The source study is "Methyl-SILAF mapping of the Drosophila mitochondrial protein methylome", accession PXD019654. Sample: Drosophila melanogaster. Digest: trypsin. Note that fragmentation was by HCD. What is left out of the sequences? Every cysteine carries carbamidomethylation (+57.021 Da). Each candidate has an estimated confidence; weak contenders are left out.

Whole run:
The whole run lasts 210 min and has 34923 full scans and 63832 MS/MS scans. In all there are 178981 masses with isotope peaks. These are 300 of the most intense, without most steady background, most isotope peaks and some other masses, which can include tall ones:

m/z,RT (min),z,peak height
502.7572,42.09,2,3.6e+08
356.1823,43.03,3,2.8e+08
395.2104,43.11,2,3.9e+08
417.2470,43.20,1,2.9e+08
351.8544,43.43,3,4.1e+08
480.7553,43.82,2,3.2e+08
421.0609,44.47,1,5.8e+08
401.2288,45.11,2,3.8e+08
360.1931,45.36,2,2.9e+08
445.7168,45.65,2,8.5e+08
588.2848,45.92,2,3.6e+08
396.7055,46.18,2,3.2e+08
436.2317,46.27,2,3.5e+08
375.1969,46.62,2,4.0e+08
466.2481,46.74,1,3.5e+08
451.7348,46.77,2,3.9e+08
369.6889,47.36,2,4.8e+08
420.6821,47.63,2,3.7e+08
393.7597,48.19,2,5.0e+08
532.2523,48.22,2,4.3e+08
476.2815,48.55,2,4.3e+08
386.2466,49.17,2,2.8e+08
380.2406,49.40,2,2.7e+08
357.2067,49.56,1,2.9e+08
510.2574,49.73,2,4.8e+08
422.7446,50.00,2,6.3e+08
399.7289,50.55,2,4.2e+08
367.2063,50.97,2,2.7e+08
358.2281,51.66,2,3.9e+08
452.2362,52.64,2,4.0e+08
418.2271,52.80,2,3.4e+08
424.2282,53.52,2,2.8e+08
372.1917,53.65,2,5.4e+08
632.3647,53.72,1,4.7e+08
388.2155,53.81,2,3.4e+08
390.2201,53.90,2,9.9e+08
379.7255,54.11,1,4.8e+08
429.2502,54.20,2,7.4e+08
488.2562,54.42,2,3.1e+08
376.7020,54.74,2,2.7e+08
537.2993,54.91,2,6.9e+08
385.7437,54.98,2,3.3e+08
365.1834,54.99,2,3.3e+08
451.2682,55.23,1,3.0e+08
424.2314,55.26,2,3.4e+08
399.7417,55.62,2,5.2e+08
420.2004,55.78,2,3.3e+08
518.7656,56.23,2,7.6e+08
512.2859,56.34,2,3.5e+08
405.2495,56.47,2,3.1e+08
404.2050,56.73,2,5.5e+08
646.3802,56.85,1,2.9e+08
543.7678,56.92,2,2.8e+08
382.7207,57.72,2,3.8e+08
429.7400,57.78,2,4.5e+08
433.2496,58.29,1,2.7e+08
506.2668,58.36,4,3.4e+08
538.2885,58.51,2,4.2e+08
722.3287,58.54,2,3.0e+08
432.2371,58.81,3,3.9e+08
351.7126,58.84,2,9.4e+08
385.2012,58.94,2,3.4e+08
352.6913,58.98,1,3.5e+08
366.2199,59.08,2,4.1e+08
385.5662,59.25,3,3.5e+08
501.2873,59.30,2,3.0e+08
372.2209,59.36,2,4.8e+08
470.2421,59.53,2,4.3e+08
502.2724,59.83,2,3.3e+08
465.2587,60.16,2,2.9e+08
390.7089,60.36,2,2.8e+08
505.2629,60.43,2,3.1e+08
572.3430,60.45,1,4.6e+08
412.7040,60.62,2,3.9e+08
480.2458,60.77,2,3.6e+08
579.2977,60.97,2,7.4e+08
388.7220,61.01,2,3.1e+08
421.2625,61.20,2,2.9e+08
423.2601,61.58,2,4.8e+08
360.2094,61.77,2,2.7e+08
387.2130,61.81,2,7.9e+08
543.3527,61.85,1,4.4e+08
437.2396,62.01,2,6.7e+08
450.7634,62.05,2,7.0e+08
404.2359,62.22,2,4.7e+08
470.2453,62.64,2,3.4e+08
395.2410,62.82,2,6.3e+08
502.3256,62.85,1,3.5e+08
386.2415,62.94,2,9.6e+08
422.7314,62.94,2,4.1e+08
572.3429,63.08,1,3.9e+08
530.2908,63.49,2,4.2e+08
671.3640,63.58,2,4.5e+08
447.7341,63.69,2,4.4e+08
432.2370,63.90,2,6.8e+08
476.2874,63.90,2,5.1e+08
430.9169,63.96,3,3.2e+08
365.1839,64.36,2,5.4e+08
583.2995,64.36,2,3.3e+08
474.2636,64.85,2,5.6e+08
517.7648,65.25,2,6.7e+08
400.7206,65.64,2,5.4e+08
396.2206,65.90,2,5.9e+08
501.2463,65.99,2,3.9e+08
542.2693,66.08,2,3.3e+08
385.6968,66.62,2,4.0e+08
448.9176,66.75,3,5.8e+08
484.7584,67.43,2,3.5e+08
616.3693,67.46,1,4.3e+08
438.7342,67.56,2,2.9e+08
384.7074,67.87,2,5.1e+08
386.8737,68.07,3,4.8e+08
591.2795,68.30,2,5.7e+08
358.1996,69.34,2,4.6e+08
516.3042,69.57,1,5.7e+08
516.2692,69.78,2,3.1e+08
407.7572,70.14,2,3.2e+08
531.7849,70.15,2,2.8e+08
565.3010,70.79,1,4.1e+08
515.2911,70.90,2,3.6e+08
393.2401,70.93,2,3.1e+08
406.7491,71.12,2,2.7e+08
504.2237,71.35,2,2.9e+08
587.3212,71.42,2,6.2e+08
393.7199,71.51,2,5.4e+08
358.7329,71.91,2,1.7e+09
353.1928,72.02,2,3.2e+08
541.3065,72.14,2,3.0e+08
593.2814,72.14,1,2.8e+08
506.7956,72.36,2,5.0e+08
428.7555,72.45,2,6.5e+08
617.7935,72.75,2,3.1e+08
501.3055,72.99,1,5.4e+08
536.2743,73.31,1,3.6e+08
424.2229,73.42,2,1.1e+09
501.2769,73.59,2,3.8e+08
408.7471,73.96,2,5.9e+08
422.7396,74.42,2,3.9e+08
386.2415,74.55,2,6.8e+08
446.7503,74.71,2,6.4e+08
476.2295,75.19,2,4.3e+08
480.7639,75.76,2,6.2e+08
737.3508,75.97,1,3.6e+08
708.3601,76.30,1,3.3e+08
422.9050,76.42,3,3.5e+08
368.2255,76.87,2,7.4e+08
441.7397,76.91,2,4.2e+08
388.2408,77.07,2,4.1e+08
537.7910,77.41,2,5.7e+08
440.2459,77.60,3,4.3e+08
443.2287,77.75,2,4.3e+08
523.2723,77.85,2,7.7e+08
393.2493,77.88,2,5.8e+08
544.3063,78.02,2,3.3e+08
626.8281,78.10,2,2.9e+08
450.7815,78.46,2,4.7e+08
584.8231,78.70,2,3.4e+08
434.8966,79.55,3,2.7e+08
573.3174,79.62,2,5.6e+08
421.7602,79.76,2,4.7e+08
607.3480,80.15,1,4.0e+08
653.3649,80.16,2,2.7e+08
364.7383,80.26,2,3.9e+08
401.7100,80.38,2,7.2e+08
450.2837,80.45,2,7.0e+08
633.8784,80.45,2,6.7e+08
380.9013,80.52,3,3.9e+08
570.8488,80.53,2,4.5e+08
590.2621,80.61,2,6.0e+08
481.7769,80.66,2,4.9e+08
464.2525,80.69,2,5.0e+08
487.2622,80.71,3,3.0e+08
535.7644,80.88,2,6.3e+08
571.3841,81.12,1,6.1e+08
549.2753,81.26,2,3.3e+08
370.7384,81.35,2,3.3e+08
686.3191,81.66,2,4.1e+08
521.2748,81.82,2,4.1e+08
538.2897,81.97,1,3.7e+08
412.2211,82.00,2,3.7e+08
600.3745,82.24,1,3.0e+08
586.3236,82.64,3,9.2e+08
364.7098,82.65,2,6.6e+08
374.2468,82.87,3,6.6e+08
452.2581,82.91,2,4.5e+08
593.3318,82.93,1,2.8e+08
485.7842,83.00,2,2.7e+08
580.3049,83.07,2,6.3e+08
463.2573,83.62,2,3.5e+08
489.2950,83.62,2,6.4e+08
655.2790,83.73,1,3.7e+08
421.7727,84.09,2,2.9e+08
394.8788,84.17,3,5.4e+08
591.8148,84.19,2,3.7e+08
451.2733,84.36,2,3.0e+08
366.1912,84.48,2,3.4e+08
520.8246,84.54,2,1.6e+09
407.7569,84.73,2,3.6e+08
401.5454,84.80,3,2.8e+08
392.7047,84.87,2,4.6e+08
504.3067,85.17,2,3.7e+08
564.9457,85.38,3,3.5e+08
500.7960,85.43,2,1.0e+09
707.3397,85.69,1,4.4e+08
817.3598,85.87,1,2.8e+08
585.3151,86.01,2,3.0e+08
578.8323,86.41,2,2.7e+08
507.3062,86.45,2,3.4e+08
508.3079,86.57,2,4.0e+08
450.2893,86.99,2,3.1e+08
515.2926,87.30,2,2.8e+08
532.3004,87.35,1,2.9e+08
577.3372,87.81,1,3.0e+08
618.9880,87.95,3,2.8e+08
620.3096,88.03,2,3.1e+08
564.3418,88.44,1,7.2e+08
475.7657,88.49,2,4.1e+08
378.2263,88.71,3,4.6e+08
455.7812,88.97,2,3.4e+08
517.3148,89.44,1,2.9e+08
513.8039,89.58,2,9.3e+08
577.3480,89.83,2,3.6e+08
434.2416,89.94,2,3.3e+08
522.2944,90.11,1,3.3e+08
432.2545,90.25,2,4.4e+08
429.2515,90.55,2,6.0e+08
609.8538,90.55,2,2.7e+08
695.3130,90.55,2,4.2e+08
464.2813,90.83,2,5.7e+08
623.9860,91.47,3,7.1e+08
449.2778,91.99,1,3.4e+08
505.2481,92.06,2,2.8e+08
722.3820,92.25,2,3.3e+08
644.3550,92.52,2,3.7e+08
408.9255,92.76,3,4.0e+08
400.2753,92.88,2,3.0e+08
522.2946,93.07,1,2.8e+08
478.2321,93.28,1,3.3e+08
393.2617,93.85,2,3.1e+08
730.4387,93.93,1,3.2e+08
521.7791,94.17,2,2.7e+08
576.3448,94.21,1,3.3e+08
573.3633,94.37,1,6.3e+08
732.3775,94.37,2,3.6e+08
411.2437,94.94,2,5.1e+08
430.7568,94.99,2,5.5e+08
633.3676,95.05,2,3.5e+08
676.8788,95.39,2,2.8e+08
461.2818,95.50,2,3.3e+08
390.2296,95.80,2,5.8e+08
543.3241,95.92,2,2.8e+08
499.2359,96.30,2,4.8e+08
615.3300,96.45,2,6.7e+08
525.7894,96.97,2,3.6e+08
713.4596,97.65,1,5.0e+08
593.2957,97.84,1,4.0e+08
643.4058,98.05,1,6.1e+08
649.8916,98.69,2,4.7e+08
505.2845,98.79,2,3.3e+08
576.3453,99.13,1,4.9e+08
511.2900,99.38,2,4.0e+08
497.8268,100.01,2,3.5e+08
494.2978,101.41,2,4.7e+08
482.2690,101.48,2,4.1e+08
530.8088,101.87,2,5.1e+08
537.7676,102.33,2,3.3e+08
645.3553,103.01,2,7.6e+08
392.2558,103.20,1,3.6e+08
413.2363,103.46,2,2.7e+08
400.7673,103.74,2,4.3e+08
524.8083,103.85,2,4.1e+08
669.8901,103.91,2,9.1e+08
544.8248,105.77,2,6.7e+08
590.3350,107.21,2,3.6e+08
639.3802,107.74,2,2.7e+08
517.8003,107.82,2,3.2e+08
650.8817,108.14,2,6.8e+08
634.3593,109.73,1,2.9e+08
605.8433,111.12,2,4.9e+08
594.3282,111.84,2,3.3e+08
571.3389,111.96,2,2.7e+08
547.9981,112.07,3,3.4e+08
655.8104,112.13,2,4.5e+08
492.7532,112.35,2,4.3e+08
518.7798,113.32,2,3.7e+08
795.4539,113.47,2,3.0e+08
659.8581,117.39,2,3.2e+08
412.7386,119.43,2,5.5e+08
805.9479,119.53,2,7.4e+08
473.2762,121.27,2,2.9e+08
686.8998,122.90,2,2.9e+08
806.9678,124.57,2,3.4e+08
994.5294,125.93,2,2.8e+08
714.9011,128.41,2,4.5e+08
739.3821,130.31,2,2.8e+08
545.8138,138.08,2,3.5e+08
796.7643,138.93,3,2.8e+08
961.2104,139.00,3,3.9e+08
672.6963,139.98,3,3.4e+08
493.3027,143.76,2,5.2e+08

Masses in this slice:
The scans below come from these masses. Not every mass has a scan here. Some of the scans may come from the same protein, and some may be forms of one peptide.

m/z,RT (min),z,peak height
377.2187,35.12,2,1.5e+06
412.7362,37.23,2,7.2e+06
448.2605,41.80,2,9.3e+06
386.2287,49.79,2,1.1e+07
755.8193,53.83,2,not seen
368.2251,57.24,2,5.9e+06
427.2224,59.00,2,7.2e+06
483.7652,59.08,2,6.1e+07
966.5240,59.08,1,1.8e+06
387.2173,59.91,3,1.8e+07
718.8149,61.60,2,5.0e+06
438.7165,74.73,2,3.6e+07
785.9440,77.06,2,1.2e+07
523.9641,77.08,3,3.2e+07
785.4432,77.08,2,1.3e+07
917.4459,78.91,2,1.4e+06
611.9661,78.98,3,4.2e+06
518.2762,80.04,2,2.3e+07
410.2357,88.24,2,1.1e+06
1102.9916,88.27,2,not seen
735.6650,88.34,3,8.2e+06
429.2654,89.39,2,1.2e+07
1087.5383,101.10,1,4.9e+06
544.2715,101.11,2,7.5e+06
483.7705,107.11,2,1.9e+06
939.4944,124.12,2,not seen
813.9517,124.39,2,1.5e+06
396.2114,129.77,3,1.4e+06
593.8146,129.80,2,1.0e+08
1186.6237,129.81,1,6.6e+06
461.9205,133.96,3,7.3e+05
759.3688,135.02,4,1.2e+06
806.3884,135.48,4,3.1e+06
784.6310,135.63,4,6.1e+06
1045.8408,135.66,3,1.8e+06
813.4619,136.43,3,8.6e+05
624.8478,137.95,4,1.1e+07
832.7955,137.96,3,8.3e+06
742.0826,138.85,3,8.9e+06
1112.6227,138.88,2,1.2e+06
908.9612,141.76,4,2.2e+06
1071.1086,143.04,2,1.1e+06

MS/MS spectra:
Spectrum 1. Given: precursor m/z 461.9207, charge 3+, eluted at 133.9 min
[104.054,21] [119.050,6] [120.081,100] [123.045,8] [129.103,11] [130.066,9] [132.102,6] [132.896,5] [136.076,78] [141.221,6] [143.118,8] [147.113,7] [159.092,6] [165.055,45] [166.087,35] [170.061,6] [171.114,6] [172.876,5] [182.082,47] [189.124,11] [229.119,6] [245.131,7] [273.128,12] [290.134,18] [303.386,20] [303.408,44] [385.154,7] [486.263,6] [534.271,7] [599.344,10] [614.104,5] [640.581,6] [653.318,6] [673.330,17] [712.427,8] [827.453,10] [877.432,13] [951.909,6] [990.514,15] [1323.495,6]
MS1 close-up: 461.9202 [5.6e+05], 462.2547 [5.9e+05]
Interpretation: LDKELIDYIVY
Confidence: 99%
Explained peaks:
182.082	y1
229.119	b2
486.263	b4
599.344	b5
712.427	b6
827.453	b7
990.514	b8
136.076	imm. Y

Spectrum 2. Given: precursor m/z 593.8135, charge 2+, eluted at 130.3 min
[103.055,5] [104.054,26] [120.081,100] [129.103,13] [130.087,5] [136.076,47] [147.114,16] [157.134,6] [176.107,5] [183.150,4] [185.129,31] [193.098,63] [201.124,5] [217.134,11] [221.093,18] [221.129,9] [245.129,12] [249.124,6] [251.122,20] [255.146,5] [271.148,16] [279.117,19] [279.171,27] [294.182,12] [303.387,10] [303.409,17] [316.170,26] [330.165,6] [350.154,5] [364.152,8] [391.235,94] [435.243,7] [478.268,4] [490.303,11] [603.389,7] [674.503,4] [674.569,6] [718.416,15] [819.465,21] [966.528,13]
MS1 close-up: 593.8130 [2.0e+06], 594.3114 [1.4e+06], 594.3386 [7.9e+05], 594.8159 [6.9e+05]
Interpretation: GYFTDLVPFK
Confidence: 99%
Explained peaks:
147.114	y1
294.182	y2
391.235	y3
490.303	y4
603.389	y5
718.416	y6
819.465	y7
966.528	y8
221.093	b2
129.103	y1-H2O
130.087	y1-NH3
350.154	b3-H2O
193.098	a2
217.134	internal PF-CO
221.129	internal FT-CO
245.129	internal PF
249.124	internal FT
330.165	internal TDL
364.152	internal FTD
120.081	imm. F
136.076	imm. Y

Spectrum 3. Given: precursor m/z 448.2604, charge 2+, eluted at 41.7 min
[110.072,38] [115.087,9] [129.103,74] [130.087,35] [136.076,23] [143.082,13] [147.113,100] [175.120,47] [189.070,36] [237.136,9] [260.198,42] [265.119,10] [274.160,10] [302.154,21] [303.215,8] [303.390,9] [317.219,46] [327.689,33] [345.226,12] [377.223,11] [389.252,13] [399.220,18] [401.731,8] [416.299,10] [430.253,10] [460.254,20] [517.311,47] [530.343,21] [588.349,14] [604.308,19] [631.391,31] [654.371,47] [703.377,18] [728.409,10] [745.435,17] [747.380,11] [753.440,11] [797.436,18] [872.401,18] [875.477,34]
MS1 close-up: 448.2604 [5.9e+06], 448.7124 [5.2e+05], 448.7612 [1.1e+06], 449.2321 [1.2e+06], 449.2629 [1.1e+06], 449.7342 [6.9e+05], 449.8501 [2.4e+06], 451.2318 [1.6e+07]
Interpretation: AAVHQLTR
Confidence: 99%
Explained peaks:
175.120	y1
389.252	y3
517.311	y4
654.371	y5
327.689	y5++
753.440	y6
377.223	y6++
143.082	b2
115.087	a2
110.072	imm. H

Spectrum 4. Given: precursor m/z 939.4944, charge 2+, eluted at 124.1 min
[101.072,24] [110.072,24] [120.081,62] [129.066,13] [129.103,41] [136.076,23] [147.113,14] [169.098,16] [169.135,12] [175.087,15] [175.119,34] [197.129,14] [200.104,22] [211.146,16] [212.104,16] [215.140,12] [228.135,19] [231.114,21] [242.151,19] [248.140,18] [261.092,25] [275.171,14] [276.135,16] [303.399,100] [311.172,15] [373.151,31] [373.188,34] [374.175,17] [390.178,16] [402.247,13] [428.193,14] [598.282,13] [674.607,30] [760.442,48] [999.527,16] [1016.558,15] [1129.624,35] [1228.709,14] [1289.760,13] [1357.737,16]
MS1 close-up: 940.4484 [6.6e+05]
Interpretation: QFNMEVIQQPFQLQK
Confidence: 90%
Explained peaks:
147.113	y1
275.171	y2
760.442	y6
1016.558	y8
1228.709	y10
1357.737	y11
276.135	b2
390.178	b3
129.103	y1-H2O
999.527	y8-NH3
373.151	b3-NH3
101.072	a1
248.140	a2
373.188	internal QPF
120.081	imm. F

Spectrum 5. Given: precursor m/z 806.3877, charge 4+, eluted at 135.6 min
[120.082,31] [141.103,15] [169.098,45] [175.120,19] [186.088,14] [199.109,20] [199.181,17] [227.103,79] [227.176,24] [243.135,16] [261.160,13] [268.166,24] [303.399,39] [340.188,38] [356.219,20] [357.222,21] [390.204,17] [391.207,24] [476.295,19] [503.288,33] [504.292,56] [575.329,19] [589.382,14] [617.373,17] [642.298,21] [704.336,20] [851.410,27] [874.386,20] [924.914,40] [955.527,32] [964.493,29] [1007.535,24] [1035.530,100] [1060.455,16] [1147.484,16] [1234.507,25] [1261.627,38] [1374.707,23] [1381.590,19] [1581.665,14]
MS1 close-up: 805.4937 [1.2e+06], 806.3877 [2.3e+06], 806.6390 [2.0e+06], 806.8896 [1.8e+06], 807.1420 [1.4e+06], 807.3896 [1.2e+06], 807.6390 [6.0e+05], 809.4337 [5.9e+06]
Interpretation: STFRPDFLAPELPAVAEFSSGETMGHSADR
Confidence: 90%
Explained peaks:
175.120	y1
642.298	y6
874.386	y8
1060.455	y10
1147.484	y11
1234.507	y12
1381.590	y13
1581.665	y15
924.914	y18++
704.336	b6
851.410	b7
964.493	b8
1035.530	b9
1261.627	b11
1374.707	b12
1007.535	a9
141.103	internal AP-CO
169.098	internal AP
199.109	internal PE-CO
227.103	internal PE
243.135	internal EL
261.160	internal FL
268.166	internal PAV
340.188	internal PEL
120.082	imm. F

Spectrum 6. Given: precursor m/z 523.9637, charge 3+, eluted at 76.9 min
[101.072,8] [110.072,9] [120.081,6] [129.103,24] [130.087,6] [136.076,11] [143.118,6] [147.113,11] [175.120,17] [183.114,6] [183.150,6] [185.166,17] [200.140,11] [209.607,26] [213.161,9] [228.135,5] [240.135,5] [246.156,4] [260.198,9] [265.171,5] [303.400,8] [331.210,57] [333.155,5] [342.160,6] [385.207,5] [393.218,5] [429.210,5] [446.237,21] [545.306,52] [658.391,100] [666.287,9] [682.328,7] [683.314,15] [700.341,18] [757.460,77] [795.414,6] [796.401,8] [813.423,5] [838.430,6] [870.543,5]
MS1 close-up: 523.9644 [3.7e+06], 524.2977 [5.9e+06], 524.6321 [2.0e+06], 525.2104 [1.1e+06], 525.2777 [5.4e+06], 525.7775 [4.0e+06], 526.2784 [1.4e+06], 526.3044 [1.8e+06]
Interpretation: QKNSQNIVLVDGVR
Confidence: 99%
Explained peaks:
175.120	y1
331.210	y3
446.237	y4
545.306	y5
658.391	y6
757.460	y7
870.543	y8
700.341	b6
813.423	b7
429.210	y4-NH3
240.135	b2-NH3
682.328	b6-H2O
683.314	b6-NH3
342.160	b6-NH3++
795.414	b7-H2O
796.401	b7-NH3
101.072	a1
185.166	internal IV-CO
200.140	internal NI-CO
213.161	internal IV
228.135	internal NI
385.207	internal LVDG

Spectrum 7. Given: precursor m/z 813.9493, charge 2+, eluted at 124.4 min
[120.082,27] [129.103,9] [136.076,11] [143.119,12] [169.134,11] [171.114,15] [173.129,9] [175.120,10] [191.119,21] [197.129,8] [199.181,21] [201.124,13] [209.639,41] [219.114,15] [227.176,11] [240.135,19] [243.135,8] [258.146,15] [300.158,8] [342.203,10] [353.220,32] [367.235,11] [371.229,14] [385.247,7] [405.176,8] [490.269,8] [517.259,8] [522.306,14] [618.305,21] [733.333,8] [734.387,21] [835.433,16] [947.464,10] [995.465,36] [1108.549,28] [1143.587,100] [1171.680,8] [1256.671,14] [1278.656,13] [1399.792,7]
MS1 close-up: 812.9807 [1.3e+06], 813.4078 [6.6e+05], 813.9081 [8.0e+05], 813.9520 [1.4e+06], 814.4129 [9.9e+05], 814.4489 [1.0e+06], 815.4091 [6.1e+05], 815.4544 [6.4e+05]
Interpretation: AVSILPVTLDTPMNR
Confidence: 99%
Explained peaks:
175.120	y1
517.259	y4
618.305	y5
733.333	y6
947.464	y8
1143.587	y10
1256.671	y11
171.114	b2
258.146	b3
371.229	b4
240.135	b3-H2O
353.220	b4-H2O
143.119	a2
169.134	internal PV-CO
173.129	internal SI-CO
197.129	internal PV
199.181	internal IL-CO
201.124	internal SI
227.176	internal IL

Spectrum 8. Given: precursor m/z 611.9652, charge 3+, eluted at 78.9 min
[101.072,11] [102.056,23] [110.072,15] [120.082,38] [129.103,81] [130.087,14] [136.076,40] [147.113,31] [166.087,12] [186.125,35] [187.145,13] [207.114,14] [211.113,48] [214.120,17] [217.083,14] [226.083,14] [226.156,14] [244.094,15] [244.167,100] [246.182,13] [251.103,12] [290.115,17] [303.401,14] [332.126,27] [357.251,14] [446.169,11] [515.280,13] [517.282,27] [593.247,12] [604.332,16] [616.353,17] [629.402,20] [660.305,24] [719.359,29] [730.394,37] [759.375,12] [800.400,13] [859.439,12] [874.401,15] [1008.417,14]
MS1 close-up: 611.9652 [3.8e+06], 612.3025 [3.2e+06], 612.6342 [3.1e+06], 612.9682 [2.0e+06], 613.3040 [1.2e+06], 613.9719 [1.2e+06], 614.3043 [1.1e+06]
Interpretation: LKECEVDTENVCIPK
Confidence: 99%
Explained peaks:
147.113	y1
244.167	y2
357.251	y3
517.282	y4
616.353	y5
730.394	y6
859.439	y7
660.305	b5
759.375	b6
874.401	b7
129.103	y1-H2O
130.087	y1-NH3
226.156	y2-H2O
102.056	imm. E

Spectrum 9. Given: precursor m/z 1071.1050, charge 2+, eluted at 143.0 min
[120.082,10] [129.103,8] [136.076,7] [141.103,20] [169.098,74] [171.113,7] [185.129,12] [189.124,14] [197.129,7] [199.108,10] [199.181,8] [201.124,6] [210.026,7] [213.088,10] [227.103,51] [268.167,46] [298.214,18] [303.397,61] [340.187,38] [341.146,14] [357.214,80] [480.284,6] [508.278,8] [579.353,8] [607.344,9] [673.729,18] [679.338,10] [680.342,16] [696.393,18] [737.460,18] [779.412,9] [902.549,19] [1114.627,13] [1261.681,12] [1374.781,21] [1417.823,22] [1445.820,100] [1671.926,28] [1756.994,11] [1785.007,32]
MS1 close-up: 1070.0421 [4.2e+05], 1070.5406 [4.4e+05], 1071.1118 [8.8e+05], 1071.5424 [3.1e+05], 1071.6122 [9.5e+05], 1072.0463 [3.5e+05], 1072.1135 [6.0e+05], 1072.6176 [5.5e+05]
Interpretation: LALLSTFRPDFLAPELPAVA
Confidence: 99%
Explained peaks:
189.124	y2
357.214	y4
696.393	y7
185.129	b2
298.214	b3
902.549	b8
1114.627	b10
1374.781	b12
1445.820	b13
1671.926	b15
1785.007	b16
171.113	y2-H2O
1417.823	a13
1756.994	a16
141.103	internal AP-CO
169.098	internal AP
199.108	internal PE-CO
201.124	internal LS
213.088	internal PD
227.103	internal PE
268.167	internal PAV
340.187	internal PEL
508.278	internal PELPA
607.344	internal PELPAV
120.082	imm. F

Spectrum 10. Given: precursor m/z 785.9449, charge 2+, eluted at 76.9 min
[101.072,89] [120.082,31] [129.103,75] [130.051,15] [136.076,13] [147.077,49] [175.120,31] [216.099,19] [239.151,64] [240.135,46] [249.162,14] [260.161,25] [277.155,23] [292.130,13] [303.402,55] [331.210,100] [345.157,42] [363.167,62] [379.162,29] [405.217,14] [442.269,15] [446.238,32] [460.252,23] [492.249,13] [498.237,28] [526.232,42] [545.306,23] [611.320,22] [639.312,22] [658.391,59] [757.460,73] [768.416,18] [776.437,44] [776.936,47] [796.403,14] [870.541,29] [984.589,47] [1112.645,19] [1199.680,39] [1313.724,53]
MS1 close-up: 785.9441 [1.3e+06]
Interpretation: QKNSQNIVLVDGVR as its M+1 isotope
Confidence: 99%
Explained peaks:
175.120	y1
331.210	y3
446.238	y4
545.306	y5
658.391	y6
757.460	y7
870.541	y8
984.589	y9
1112.645	y10
1199.680	y11
1313.724	y12
239.151	b2-H2O
240.135	b2-NH3
796.403	b7-NH3
101.072	a1
776.437	precursor-H2O++
776.936	precursor-NH3++
216.099	internal SQ

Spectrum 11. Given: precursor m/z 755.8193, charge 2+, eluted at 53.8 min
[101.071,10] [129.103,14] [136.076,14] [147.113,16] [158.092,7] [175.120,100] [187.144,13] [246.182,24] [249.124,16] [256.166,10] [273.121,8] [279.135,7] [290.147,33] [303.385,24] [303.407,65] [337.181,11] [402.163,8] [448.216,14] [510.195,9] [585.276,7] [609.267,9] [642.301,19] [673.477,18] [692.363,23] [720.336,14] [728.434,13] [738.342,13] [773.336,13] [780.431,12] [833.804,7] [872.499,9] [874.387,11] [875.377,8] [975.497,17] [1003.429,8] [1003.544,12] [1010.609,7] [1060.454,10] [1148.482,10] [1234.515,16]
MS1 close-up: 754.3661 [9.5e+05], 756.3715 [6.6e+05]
Relative to scan 5, the neutral mass is about 1711.90 Da lighter. Recurring here: scan 5's y1, y6, y8, y10 and y12.
Interpretation: EFSSGETMGHSADR
Confidence: 99%
Explained peaks:
175.120	y1
290.147	y2
448.216	y4
585.276	y5
642.301	y6
773.336	y7
874.387	y8
1003.429	y9
1060.454	y10
1234.515	y12
158.092	y1-NH3
273.121	y2-NH3
249.124	a2

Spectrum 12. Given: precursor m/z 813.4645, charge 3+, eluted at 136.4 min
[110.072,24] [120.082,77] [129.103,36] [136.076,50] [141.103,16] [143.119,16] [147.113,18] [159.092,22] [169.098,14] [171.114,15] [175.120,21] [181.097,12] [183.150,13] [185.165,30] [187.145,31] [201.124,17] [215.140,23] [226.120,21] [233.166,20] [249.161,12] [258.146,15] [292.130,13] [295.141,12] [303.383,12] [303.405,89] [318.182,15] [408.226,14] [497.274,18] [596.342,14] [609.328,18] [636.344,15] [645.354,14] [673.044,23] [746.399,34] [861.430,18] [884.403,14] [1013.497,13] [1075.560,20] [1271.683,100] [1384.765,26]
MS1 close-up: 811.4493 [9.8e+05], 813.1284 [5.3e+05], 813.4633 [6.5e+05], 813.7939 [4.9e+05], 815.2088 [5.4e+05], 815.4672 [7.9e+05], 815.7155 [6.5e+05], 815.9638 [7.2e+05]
Interpretation: SGLPAGSLAVSILPVTLDTPMNRK as its M+1 isotope
Confidence: 90%
Explained peaks:
147.113	y1
645.354	y5
746.399	y6
861.430	y7
1075.560	y9
1271.683	y11
636.344	y11++
1384.765	y12
258.146	b3
129.103	y1-H2O
408.226	b5-H2O
226.120	internal PAG
497.274	internal PAGSLA

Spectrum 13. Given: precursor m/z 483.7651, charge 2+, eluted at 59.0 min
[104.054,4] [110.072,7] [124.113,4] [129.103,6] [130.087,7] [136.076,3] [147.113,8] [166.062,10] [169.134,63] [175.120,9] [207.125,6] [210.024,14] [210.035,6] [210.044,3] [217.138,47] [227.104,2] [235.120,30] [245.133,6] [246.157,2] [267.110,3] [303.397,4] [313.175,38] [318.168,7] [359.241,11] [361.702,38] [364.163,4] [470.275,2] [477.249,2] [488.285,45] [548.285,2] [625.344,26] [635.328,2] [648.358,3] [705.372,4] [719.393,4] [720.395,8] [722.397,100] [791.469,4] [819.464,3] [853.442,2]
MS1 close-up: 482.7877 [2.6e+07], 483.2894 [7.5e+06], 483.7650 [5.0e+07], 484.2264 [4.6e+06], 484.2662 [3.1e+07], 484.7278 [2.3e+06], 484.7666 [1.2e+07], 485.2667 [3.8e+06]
Interpretation: LMPHELAR
Confidence: 99%
Explained peaks:
175.120	y1
246.157	y2
359.241	y3
488.285	y4
625.344	y5
313.175	y5++
722.397	y6
361.702	y6++
853.442	y7
245.133	b2
470.275	y4-H2O
705.372	y6-NH3
217.138	a2
207.125	internal PH-CO
235.120	internal PH
267.110	internal HE
364.163	internal PHE
477.249	internal PHEL
548.285	internal PHELA
104.054	imm. M
110.072	imm. H

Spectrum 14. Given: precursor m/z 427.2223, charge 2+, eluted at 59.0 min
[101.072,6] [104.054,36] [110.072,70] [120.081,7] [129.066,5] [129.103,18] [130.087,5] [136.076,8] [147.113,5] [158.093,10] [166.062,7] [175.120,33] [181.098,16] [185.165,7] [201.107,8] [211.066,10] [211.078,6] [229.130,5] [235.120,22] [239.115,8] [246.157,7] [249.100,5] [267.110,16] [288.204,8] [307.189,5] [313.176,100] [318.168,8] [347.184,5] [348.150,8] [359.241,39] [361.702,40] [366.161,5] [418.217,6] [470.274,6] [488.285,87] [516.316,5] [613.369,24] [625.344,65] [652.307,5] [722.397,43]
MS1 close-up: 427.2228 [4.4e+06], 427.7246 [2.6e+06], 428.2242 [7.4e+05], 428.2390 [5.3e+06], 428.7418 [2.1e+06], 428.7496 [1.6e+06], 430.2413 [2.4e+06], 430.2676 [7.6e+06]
Relative to scan 13, the neutral mass is about 113.09 Da lighter. The peaks in common include scan 13's y1, y2, y3, y4, y5, y5++, y6 and y6++.
Interpretation: MPHELAR
Confidence: 99%
Explained peaks:
175.120	y1
246.157	y2
359.241	y3
488.285	y4
625.344	y5
313.176	y5++
722.397	y6
361.702	y6++
366.161	b3
158.093	y1-NH3
229.130	y2-NH3
470.274	y4-H2O
348.150	b3-H2O
201.107	a2
418.217	precursor-H2O++
235.120	internal PH
239.115	internal HE-CO
249.100	internal HE-H2O
267.110	internal HE
104.054	imm. M
110.072	imm. H

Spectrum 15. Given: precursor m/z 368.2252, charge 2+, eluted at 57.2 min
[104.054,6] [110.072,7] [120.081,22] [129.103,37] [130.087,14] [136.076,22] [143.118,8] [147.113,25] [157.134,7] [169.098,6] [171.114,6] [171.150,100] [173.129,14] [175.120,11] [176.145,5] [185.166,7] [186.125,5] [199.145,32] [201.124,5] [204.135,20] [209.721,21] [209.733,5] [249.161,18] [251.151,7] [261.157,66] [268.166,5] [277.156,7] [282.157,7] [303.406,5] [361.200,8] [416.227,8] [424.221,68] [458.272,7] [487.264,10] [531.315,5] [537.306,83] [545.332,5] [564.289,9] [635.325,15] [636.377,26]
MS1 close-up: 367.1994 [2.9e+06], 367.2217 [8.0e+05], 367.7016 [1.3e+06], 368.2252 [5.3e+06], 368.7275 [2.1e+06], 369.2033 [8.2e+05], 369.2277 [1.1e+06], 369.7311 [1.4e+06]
Interpretation: VVIYGGK
Confidence: 99%
Explained peaks:
147.113	y1
204.135	y2
261.157	y3
424.221	y4
537.306	y5
636.377	y6
199.145	b2
129.103	y1-H2O
130.087	y1-NH3
186.125	y2-H2O
171.150	a2
249.161	internal IY-CO
277.156	internal IY
136.076	imm. Y

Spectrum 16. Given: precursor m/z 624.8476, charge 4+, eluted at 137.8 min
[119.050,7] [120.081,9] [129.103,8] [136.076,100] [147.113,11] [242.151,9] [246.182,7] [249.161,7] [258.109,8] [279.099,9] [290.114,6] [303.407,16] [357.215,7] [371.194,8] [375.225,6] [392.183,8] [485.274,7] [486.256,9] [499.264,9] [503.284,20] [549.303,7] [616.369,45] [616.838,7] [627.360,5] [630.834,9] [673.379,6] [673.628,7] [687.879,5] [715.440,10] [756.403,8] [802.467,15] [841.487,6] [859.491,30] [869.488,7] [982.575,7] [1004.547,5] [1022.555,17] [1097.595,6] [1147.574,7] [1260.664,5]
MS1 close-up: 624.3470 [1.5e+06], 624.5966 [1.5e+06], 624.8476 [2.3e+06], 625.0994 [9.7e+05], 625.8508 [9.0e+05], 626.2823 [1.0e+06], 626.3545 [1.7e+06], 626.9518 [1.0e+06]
Interpretation: NRLDKELIDYIVYGSVIQEVK as its M+2 isotope
Confidence: 99%
Explained peaks:
147.113	y1
246.182	y2
375.225	y3
503.284	y4
616.369	y5
715.440	y6
802.467	y7
859.491	y8
1022.555	y9
499.264	b4
627.360	b5
756.403	b6
869.488	b7
982.575	b8
1097.595	b9
549.303	b9++
1260.664	b10
630.834	b10++
129.103	y1-H2O
357.215	y3-H2O
485.274	y4-H2O
486.256	y4-NH3
841.487	y8-H2O
1004.547	y9-H2O
242.151	internal IQ
258.109	internal QE
279.099	internal DY
371.194	internal IQE
392.183	internal IDY
136.076	imm. Y

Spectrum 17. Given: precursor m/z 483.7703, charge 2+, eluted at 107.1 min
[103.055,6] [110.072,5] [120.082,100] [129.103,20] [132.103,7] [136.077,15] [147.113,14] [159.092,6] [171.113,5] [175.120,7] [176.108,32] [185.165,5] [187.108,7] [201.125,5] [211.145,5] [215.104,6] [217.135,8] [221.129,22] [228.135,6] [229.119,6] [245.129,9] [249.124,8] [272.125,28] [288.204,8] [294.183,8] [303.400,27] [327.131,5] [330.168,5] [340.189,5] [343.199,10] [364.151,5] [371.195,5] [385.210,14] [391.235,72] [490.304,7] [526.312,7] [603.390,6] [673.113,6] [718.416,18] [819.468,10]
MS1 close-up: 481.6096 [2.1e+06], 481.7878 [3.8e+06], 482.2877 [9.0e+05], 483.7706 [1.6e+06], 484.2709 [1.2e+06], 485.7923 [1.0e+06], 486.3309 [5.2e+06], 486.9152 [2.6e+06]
Relative to scan 2, this peptide measures about 220.09 Da lighter. Shared peaks include scan 2's y1, y2, y3, y4, y5, y6 and y7.
Interpretation: FTDLVPFK
Confidence: 99%
Explained peaks:
147.113	y1
294.183	y2
391.235	y3
490.304	y4
603.390	y5
718.416	y6
819.468	y7
249.124	b2
364.151	b3
129.103	y1-H2O
221.129	a2
201.125	internal DL-CO
217.135	internal PF-CO
229.119	internal DL
245.129	internal PF
330.168	internal TDL
120.082	imm. F

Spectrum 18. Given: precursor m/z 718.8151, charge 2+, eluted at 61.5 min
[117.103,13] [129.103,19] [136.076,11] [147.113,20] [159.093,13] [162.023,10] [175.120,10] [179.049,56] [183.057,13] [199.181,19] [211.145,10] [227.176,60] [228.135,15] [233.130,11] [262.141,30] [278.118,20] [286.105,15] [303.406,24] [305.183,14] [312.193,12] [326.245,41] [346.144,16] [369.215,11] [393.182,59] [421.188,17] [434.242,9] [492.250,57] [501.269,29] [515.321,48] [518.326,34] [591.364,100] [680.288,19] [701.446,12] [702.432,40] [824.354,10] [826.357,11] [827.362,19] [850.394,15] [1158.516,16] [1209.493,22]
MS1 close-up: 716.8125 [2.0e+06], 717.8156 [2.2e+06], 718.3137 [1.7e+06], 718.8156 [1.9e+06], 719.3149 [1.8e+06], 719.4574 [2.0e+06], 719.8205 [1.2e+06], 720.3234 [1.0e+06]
Interpretation: VQDDEGICVNCK
Confidence: 85%
Competing matches: anything else (15%)
Explained peaks:
147.113	y1
421.188	y3
680.288	y5
850.394	y7
1209.493	y10
228.135	b2
129.103	y1-H2O

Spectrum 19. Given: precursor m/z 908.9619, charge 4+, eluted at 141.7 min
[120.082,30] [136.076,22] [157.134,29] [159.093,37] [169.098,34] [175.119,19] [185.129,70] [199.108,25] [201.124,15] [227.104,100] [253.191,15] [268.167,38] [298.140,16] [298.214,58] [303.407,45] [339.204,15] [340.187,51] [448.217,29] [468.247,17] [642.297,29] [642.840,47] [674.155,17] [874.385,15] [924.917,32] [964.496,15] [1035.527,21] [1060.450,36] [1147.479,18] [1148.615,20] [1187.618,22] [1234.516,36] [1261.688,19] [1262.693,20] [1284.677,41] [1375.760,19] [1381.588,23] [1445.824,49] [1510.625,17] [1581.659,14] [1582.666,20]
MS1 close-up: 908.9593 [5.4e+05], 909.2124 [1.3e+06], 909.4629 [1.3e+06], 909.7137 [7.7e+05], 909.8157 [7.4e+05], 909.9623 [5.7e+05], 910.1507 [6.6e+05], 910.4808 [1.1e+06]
Against scan 5, this peptide measures about 410.30 Da heavier. Shared peaks include that scan's y6, y8, y10, y11, y12, y13, y15 and y18++. Moved by the same mass: that scan's b7 to 1261.688 (b11 here), b9 to 1445.824 (b13 here).
Interpretation: LALLSTFRPDFLAPELPAVAEFSSGETMGHSADR
Confidence: 90%
Explained peaks:
175.119	y1
448.217	y4
642.297	y6
874.385	y8
1060.450	y10
1147.479	y11
1234.516	y12
1381.588	y13
1510.625	y14
1581.659	y15
924.917	y18++
185.129	b2
298.214	b3
1261.688	b11
1445.824	b13
157.134	a2
169.098	internal AP
199.108	internal PE-CO
201.124	internal LS
227.104	internal PE
268.167	internal PAV
298.140	internal APE
339.204	internal PAVA
340.187	internal PEL
468.247	internal PAVAE
120.082	imm. F
1262.693	b11 M+1
1582.666	y15 M+1

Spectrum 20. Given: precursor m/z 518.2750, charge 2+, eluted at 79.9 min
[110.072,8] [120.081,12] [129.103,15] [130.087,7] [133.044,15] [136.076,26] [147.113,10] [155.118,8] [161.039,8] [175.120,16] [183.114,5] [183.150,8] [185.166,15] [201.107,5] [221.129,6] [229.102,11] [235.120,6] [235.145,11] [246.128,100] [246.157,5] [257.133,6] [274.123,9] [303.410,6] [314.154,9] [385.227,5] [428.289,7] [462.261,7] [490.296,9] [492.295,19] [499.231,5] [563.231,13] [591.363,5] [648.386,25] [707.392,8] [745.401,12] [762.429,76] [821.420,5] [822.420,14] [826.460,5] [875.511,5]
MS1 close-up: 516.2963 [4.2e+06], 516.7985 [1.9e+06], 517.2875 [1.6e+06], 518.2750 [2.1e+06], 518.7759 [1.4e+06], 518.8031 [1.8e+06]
Interpretation: CINGVFVAR
Confidence: 99%
Explained peaks:
175.120	y1
246.157	y2
492.295	y4
591.363	y5
648.386	y6
762.429	y7
875.511	y8
274.123	b2
745.401	y7-NH3
133.044	a1
246.128	a2
120.081	imm. F

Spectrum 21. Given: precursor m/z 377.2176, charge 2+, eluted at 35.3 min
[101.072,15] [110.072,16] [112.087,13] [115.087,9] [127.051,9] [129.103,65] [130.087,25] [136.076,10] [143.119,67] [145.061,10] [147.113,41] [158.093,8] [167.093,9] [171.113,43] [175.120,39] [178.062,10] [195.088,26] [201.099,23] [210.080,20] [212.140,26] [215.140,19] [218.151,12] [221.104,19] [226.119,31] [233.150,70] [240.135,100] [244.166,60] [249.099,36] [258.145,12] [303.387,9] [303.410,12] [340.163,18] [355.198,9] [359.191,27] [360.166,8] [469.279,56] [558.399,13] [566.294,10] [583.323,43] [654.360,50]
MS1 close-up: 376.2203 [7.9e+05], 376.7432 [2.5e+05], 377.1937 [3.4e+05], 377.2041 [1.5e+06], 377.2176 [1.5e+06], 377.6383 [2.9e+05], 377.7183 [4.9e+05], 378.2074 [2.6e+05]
Interpretation: VANPQPK
Confidence: 99%
Explained peaks:
147.113	y1
244.166	y2
469.279	y4
583.323	y5
654.360	y6
171.113	b2
129.103	y1-H2O
130.087	y1-NH3
355.198	y3-NH3
566.294	y5-NH3
143.119	a2
340.163	internal NPQ
101.072	imm. Q

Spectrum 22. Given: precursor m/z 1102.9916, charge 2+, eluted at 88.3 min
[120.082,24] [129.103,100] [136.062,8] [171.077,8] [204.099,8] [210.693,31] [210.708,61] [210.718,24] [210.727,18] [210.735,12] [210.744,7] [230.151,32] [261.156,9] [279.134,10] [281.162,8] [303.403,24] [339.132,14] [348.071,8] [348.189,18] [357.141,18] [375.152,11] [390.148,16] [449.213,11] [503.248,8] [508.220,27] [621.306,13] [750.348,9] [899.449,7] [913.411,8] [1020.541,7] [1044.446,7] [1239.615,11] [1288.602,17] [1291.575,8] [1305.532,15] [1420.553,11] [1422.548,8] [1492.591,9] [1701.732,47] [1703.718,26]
Interpretation: EGSTKPLADCTMYEICSGGK as its M+1 isotope
Confidence: 99%
Explained peaks:
261.156	y3
348.189	y4
508.220	y5
621.306	y6
750.348	y7
913.411	y8
1044.446	y9
1305.532	y11
1420.553	y12
1701.732	y15
375.152	b4
503.248	b5
899.449	b9
1291.575	b12
129.103	y1-H2O
357.141	b4-H2O

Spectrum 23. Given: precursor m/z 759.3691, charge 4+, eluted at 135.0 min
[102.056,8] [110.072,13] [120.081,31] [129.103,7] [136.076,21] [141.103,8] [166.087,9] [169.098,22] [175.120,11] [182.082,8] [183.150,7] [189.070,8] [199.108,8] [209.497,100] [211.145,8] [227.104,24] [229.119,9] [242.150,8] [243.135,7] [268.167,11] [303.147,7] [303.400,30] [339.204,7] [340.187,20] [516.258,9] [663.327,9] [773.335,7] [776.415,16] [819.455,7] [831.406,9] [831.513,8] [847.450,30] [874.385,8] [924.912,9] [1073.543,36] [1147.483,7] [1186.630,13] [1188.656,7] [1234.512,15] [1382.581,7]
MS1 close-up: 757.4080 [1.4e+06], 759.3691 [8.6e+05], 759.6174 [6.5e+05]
Against scan 5, this peptide measures about 188.07 Da lighter. Recurring here: that scan's y1, y8, y11, y12 and y18++. Shifted by that mass: that scan's b6 to 516.258 (b4 here), b7 to 663.327 (b5 here), b8 to 776.415 (b6 here), b9 to 847.450 (b7 here), b11 to 1073.543 (b9 here).
Interpretation: FRPDFLAPELPAVAEFSSGETMGHSADR
Confidence: 90%
Explained peaks:
175.120	y1
773.335	y7
874.385	y8
1147.483	y11
1234.512	y12
924.912	y18++
516.258	b4
663.327	b5
776.415	b6
847.450	b7
1073.543	b9
1186.630	b10
819.455	a7
242.150	internal AVA
268.167	internal PAV
339.204	internal PAVA
340.187	internal PEL
102.056	imm. E
110.072	imm. H
120.081	imm. F

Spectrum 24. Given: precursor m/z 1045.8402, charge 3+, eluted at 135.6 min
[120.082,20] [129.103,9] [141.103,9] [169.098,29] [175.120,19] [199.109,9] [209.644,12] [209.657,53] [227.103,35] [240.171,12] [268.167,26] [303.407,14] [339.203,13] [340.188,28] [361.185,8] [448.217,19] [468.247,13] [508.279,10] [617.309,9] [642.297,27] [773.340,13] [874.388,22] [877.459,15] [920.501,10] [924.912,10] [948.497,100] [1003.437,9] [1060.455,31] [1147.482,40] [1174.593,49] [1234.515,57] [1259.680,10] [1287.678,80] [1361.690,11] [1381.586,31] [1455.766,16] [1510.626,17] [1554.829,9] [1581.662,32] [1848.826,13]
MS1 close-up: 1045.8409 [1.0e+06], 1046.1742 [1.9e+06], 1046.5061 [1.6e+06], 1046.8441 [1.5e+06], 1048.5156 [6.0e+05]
Relative to scan 5, this peptide measures about 87.02 Da lighter. The peaks in common include that scan's y6, y8, y10, y11, y12, y13, y15 and y18++. Shifted by that mass: that scan's b6 to 617.309 (b5 here), b8 to 877.459 (b7 here), b9 to 948.497 (b8 here), b11 to 1174.593 (b10 here), b12 to 1287.678 (b11 here).
Interpretation: TFRPDFLAPELPAVAEFSSGETMGHSADR
Confidence: 99%
Explained peaks:
175.120	y1
361.185	y3
448.217	y4
642.297	y6
773.340	y7
874.388	y8
1003.437	y9
1060.455	y10
1147.482	y11
1234.515	y12
1381.586	y13
1510.626	y14
1581.662	y15
1848.826	y18
924.912	y18++
617.309	b5
877.459	b7
948.497	b8
1174.593	b10
1287.678	b11
1455.766	b13
1554.829	b14
920.501	a8
1259.680	a11
141.103	internal AP-CO
169.098	internal AP
199.109	internal PE-CO
227.103	internal PE
268.167	internal PAV
339.203	internal PAVA
340.188	internal PEL
468.247	internal PAVAE
508.279	internal PELPA
120.082	imm. F

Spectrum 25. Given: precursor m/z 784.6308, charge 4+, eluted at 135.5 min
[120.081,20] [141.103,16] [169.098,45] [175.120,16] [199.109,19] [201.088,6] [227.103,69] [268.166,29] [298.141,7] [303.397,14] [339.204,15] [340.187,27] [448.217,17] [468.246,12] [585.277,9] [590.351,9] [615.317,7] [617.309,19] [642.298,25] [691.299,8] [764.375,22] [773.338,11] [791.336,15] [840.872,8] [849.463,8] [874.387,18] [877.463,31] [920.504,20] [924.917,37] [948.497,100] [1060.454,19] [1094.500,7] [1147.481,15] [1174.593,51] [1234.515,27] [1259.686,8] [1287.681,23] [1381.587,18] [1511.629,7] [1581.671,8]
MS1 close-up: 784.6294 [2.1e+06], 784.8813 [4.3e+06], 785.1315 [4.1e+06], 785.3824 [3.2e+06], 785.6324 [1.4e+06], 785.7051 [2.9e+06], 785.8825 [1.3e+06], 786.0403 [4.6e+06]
Same neutral mass as scan 24, at another charge and at about the same time. Recurring here: that scan's y7, y8, y10, y11, y12, y13, y15 and y18++.
Interpretation: TFRPDFLAPELPAVAEFSSGETMGHSADR
Confidence: 99%
Explained peaks:
175.120	y1
448.217	y4
585.277	y5
642.298	y6
773.338	y7
874.387	y8
1060.454	y10
1147.481	y11
1234.515	y12
1381.587	y13
691.299	y13++
1581.671	y15
791.336	y15++
840.872	y16++
924.917	y18++
1094.500	y21++
617.309	b5
764.375	b6
877.463	b7
948.497	b8
1174.593	b10
1287.681	b11
849.463	a7
920.504	a8
1259.686	a11
141.103	internal AP-CO
169.098	internal AP
199.109	internal PE-CO
201.088	internal AE
227.103	internal PE
268.166	internal PAV
298.141	internal APE
339.204	internal PAVA
340.187	internal PEL
468.246	internal PAVAE
615.317	internal PAVAEF
120.081	imm. F

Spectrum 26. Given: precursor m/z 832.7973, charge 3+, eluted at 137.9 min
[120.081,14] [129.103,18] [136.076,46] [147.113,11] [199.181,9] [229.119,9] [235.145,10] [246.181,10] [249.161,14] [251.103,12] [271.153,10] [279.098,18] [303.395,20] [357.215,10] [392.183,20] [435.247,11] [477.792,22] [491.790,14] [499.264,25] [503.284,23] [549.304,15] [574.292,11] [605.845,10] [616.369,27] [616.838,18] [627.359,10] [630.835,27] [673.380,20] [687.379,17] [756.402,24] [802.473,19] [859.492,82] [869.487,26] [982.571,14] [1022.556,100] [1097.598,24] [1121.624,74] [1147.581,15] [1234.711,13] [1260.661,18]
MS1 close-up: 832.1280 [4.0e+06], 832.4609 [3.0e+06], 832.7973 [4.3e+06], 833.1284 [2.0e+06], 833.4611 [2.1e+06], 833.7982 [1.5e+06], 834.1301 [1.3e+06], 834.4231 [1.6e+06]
Interpretation: NRLDKELIDYIVYGSVIQEVK as its M+2 isotope
Confidence: 99%
Explained peaks:
147.113	y1
246.181	y2
503.284	y4
616.369	y5
802.473	y7
859.492	y8
1022.556	y9
1121.624	y10
1234.711	y11
271.153	b2
499.264	b4
627.359	b5
756.402	b6
869.487	b7
435.247	b7++
982.571	b8
491.790	b8++
1097.598	b9
549.304	b9++
1260.661	b10
630.835	b10++
687.379	b11++
129.103	y1-H2O
357.215	y3-H2O
229.119	internal LD
251.103	internal DY-CO
279.098	internal DY
392.183	internal IDY
136.076	imm. Y

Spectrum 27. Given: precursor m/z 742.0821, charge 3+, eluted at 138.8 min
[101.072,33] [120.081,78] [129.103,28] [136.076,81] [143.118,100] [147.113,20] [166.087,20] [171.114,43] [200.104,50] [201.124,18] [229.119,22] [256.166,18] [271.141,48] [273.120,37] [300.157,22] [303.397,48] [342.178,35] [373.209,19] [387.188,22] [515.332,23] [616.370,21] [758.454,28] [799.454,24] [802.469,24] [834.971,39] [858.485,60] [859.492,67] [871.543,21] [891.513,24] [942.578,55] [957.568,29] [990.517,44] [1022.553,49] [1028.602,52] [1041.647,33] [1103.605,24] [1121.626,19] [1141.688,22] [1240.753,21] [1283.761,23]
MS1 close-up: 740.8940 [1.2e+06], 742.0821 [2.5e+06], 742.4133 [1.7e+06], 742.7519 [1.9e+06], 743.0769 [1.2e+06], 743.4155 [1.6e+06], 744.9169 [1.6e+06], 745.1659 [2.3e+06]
Against scan 1, this peptide measures about 840.48 Da heavier. Recurring here: scan 1's b2 and b8. Moved by the same mass: that scan's y1 to 1022.553 (y9 here).
Interpretation: LDKELIDYIVYGSVIQEVK
Confidence: 90%
Explained peaks:
147.113	y1
616.370	y5
802.469	y7
859.492	y8
1022.553	y9
1121.626	y10
229.119	b2
990.517	b8
1103.605	b9
129.103	y1-H2O
201.124	a2
101.072	imm. Q
136.076	imm. Y

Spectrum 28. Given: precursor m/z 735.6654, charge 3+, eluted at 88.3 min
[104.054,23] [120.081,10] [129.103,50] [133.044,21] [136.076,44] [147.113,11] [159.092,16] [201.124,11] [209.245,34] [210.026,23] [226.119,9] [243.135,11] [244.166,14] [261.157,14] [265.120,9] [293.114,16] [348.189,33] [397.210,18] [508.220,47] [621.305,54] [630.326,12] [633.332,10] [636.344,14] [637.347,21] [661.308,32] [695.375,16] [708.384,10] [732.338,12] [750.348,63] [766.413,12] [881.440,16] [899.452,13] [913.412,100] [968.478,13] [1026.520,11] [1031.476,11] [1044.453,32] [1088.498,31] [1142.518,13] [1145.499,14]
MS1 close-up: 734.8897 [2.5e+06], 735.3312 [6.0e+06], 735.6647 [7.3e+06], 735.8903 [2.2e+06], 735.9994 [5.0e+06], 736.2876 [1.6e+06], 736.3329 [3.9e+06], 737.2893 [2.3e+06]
Interpretation: EGSTKPLADCTMYEICSGGK as its M+1 isotope
Confidence: 99%
Explained peaks:
147.113	y1
261.157	y3
348.189	y4
508.220	y5
621.305	y6
750.348	y7
913.412	y8
1044.453	y9
1145.499	y10
899.452	b9
129.103	y1-H2O
732.338	y7-H2O
695.375	b7-H2O
766.413	b8-H2O
881.440	b9-H2O
1142.518	b11-H2O
243.135	internal EI
265.120	internal YE-CO
293.114	internal YE
397.210	internal PLAD
104.054	imm. M
133.044	imm. C(cam)
136.076	imm. Y

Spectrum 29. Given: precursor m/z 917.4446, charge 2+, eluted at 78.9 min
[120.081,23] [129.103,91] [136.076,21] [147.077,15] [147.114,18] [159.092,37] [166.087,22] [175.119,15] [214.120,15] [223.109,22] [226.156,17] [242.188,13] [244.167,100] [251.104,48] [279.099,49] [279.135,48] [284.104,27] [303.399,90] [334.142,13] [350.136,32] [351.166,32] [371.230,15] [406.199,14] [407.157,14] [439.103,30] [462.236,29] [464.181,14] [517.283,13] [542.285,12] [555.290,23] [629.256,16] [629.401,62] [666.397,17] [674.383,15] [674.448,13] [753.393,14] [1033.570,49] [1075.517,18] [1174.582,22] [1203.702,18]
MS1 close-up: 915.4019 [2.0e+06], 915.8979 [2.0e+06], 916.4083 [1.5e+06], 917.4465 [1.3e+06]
Same neutral mass as scan 8, in a different charge state and at about the same time. Shared peaks include that scan's y1, y2 and y4.
Interpretation: LKECEVDTENVCIPK
Confidence: 99%
Explained peaks:
147.114	y1
244.167	y2
517.283	y4
1075.517	y9
1174.582	y10
242.188	b2
371.230	b3
129.103	y1-H2O
226.156	y2-H2O

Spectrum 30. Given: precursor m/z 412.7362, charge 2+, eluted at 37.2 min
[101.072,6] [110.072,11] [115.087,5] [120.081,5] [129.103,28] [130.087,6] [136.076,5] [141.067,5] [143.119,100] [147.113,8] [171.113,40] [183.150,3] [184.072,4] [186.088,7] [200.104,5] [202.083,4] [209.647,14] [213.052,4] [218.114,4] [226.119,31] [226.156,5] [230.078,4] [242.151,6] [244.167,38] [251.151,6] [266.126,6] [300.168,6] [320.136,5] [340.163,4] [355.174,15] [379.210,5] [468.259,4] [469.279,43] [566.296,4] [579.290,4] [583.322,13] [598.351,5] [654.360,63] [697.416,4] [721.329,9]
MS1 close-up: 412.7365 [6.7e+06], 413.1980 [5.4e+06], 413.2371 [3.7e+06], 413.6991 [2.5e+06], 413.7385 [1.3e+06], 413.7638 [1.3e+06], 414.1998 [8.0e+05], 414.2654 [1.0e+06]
Relative to scan 21, this peptide measures about 71.04 Da heavier. The peaks in common include that scan's y1, y2, y4, y5 and y6. Shifted by that mass: that scan's b2 to 242.151 (b3 here).
Interpretation: AVANPQPK
Confidence: 99%
Explained peaks:
147.113	y1
244.167	y2
469.279	y4
583.322	y5
654.360	y6
171.113	b2
242.151	b3
129.103	y1-H2O
130.087	y1-NH3
226.156	y2-H2O
566.296	y5-NH3
143.119	a2
186.088	internal AN
226.119	internal PQ
340.163	internal NPQ
101.072	imm. Q

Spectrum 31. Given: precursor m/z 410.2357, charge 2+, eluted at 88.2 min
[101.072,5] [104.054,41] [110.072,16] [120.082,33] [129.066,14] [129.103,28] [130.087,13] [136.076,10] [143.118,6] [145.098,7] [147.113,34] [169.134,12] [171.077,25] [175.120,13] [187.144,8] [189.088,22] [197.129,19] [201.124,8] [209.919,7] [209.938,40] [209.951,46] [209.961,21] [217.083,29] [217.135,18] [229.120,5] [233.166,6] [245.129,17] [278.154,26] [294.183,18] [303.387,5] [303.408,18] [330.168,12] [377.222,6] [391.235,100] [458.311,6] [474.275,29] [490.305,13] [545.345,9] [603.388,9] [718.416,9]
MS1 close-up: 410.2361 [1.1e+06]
Compared with scan 17, this peptide measures about 147.07 Da lighter. The peaks in common include scan 17's y1, y2, y3, y4, y5 and y6. Moved by the same mass: that scan's b3 to 217.083 (b2 here).
Interpretation: TDLVPFK
Confidence: 99%
Explained peaks:
147.113	y1
294.183	y2
391.235	y3
490.305	y4
603.388	y5
718.416	y6
217.083	b2
330.168	b3
129.103	y1-H2O
130.087	y1-NH3
189.088	a2
120.082	imm. F

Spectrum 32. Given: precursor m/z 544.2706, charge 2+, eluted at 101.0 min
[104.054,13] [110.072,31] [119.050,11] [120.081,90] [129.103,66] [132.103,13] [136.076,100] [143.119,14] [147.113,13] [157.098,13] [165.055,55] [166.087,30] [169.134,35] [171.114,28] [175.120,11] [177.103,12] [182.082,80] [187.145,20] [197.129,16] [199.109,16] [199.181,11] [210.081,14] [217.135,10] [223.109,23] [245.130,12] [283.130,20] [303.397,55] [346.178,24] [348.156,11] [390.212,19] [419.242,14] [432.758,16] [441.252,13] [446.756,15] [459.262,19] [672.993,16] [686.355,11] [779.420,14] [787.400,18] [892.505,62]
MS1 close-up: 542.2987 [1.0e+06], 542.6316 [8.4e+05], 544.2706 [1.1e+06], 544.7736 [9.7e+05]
Interpretation: TPFLTSGTTY
Confidence: 99%
Explained peaks:
182.082	y1
283.130	y2
199.109	b2
346.178	b3
459.262	b4
441.252	b4-H2O
686.355	b7-H2O
787.400	b8-H2O
171.114	a2
120.081	imm. F
136.076	imm. Y

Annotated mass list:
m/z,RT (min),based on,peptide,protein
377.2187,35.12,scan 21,VANPQPK,Mtpbeta
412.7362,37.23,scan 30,AVANPQPK,Mtpbeta
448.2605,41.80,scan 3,AAVHQLTR,Dhpr
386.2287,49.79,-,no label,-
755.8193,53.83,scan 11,EFSSGETMGHSADR,Mtpbeta
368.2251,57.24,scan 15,VVIYGGK,Dhpr
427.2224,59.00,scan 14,MPHELAR,Mtpbeta
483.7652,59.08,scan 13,LMPHELAR,Mtpbeta
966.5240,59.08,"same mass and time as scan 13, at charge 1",LMPHELAR,Mtpbeta
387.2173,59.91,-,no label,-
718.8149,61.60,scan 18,VQDDEGICVNCK,Chitin-binding type-2 domain-containing protein (Q9VTR2)
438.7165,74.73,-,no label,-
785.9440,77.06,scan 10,QKNSQNIVLVDGVR as its M+1 isotope,Mtpbeta
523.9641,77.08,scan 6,QKNSQNIVLVDGVR,Mtpbeta
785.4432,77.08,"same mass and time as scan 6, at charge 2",QKNSQNIVLVDGVR,Mtpbeta
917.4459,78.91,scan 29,LKECEVDTENVCIPK,Chitin-binding type-2 domain-containing protein (Q9VTR2)
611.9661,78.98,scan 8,LKECEVDTENVCIPK,Chitin-binding type-2 domain-containing protein (Q9VTR2)
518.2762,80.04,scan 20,CINGVFVAR,Chitin-binding type-2 domain-containing protein (Q9VTR2)
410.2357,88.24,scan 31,TDLVPFK,Mtpbeta
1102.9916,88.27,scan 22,EGSTKPLADCTMYEICSGGK as its M+1 isotope,Chitin-binding type-2 domain-containing protein (Q9VTR2)
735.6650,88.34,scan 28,EGSTKPLADCTMYEICSGGK as its M+1 isotope,Chitin-binding type-2 domain-containing protein (Q9VTR2)
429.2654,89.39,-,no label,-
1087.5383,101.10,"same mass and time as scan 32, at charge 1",TPFLTSGTTY,Mtpbeta
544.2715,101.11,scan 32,TPFLTSGTTY,Mtpbeta
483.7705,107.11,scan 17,FTDLVPFK,Mtpbeta
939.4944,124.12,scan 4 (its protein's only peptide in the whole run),QFNMEVIQQPFQLQK,Esyt2 (rests on one peptide)
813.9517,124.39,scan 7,AVSILPVTLDTPMNR,Dhpr
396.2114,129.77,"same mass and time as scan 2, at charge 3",GYFTDLVPFK,Mtpbeta
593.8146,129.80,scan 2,GYFTDLVPFK,Mtpbeta
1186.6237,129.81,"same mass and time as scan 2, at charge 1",GYFTDLVPFK,Mtpbeta
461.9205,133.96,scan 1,LDKELIDYIVY,Mtpbeta
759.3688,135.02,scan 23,FRPDFLAPELPAVAEFSSGETMGHSADR,Mtpbeta
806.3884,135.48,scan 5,STFRPDFLAPELPAVAEFSSGETMGHSADR,Mtpbeta
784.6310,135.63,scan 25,TFRPDFLAPELPAVAEFSSGETMGHSADR,Mtpbeta
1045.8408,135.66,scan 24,TFRPDFLAPELPAVAEFSSGETMGHSADR,Mtpbeta
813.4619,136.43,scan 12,SGLPAGSLAVSILPVTLDTPMNRK as its M+1 isotope,Dhpr
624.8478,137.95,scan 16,NRLDKELIDYIVYGSVIQEVK as its M+2 isotope,Mtpbeta
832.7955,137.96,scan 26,NRLDKELIDYIVYGSVIQEVK as its M+2 isotope,Mtpbeta
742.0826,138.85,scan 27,LDKELIDYIVYGSVIQEVK,Mtpbeta
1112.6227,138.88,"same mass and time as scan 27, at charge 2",LDKELIDYIVYGSVIQEVK,Mtpbeta
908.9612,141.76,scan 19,LALLSTFRPDFLAPELPAVAEFSSGETMGHSADR,Mtpbeta
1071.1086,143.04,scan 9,LALLSTFRPDFLAPELPAVA,Mtpbeta

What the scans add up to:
- Scans 1, 2, 5, 6, 9, 10, 11, 13, 14, 16, 17, 19, 21, 23, 24, 25, 26, 27, 30, 31 and 32: 18 peptides of acetyl-CoA C-acyltransferase (Mtpbeta, Q9W1H8). These scans cover residues 30-61, 64-71, 81-101, 186-219 and 249-258 of its 469 residues.
- Scans 3, 7, 12 and 15: 4 peptides of Dihydropteridine reductase (Dhpr, Q9VSU6). These scans cover residues 6-12, 147-154 and 161-184 of its 235 residues.
- Scans 8, 18, 20, 22, 28 and 29: 4 peptides of Chitin-binding type-2 domain-containing protein (Dmel\CG17826, Q9VTR2). These scans cover residues 180-211, 580-588 and 600-614 of its 751 residues.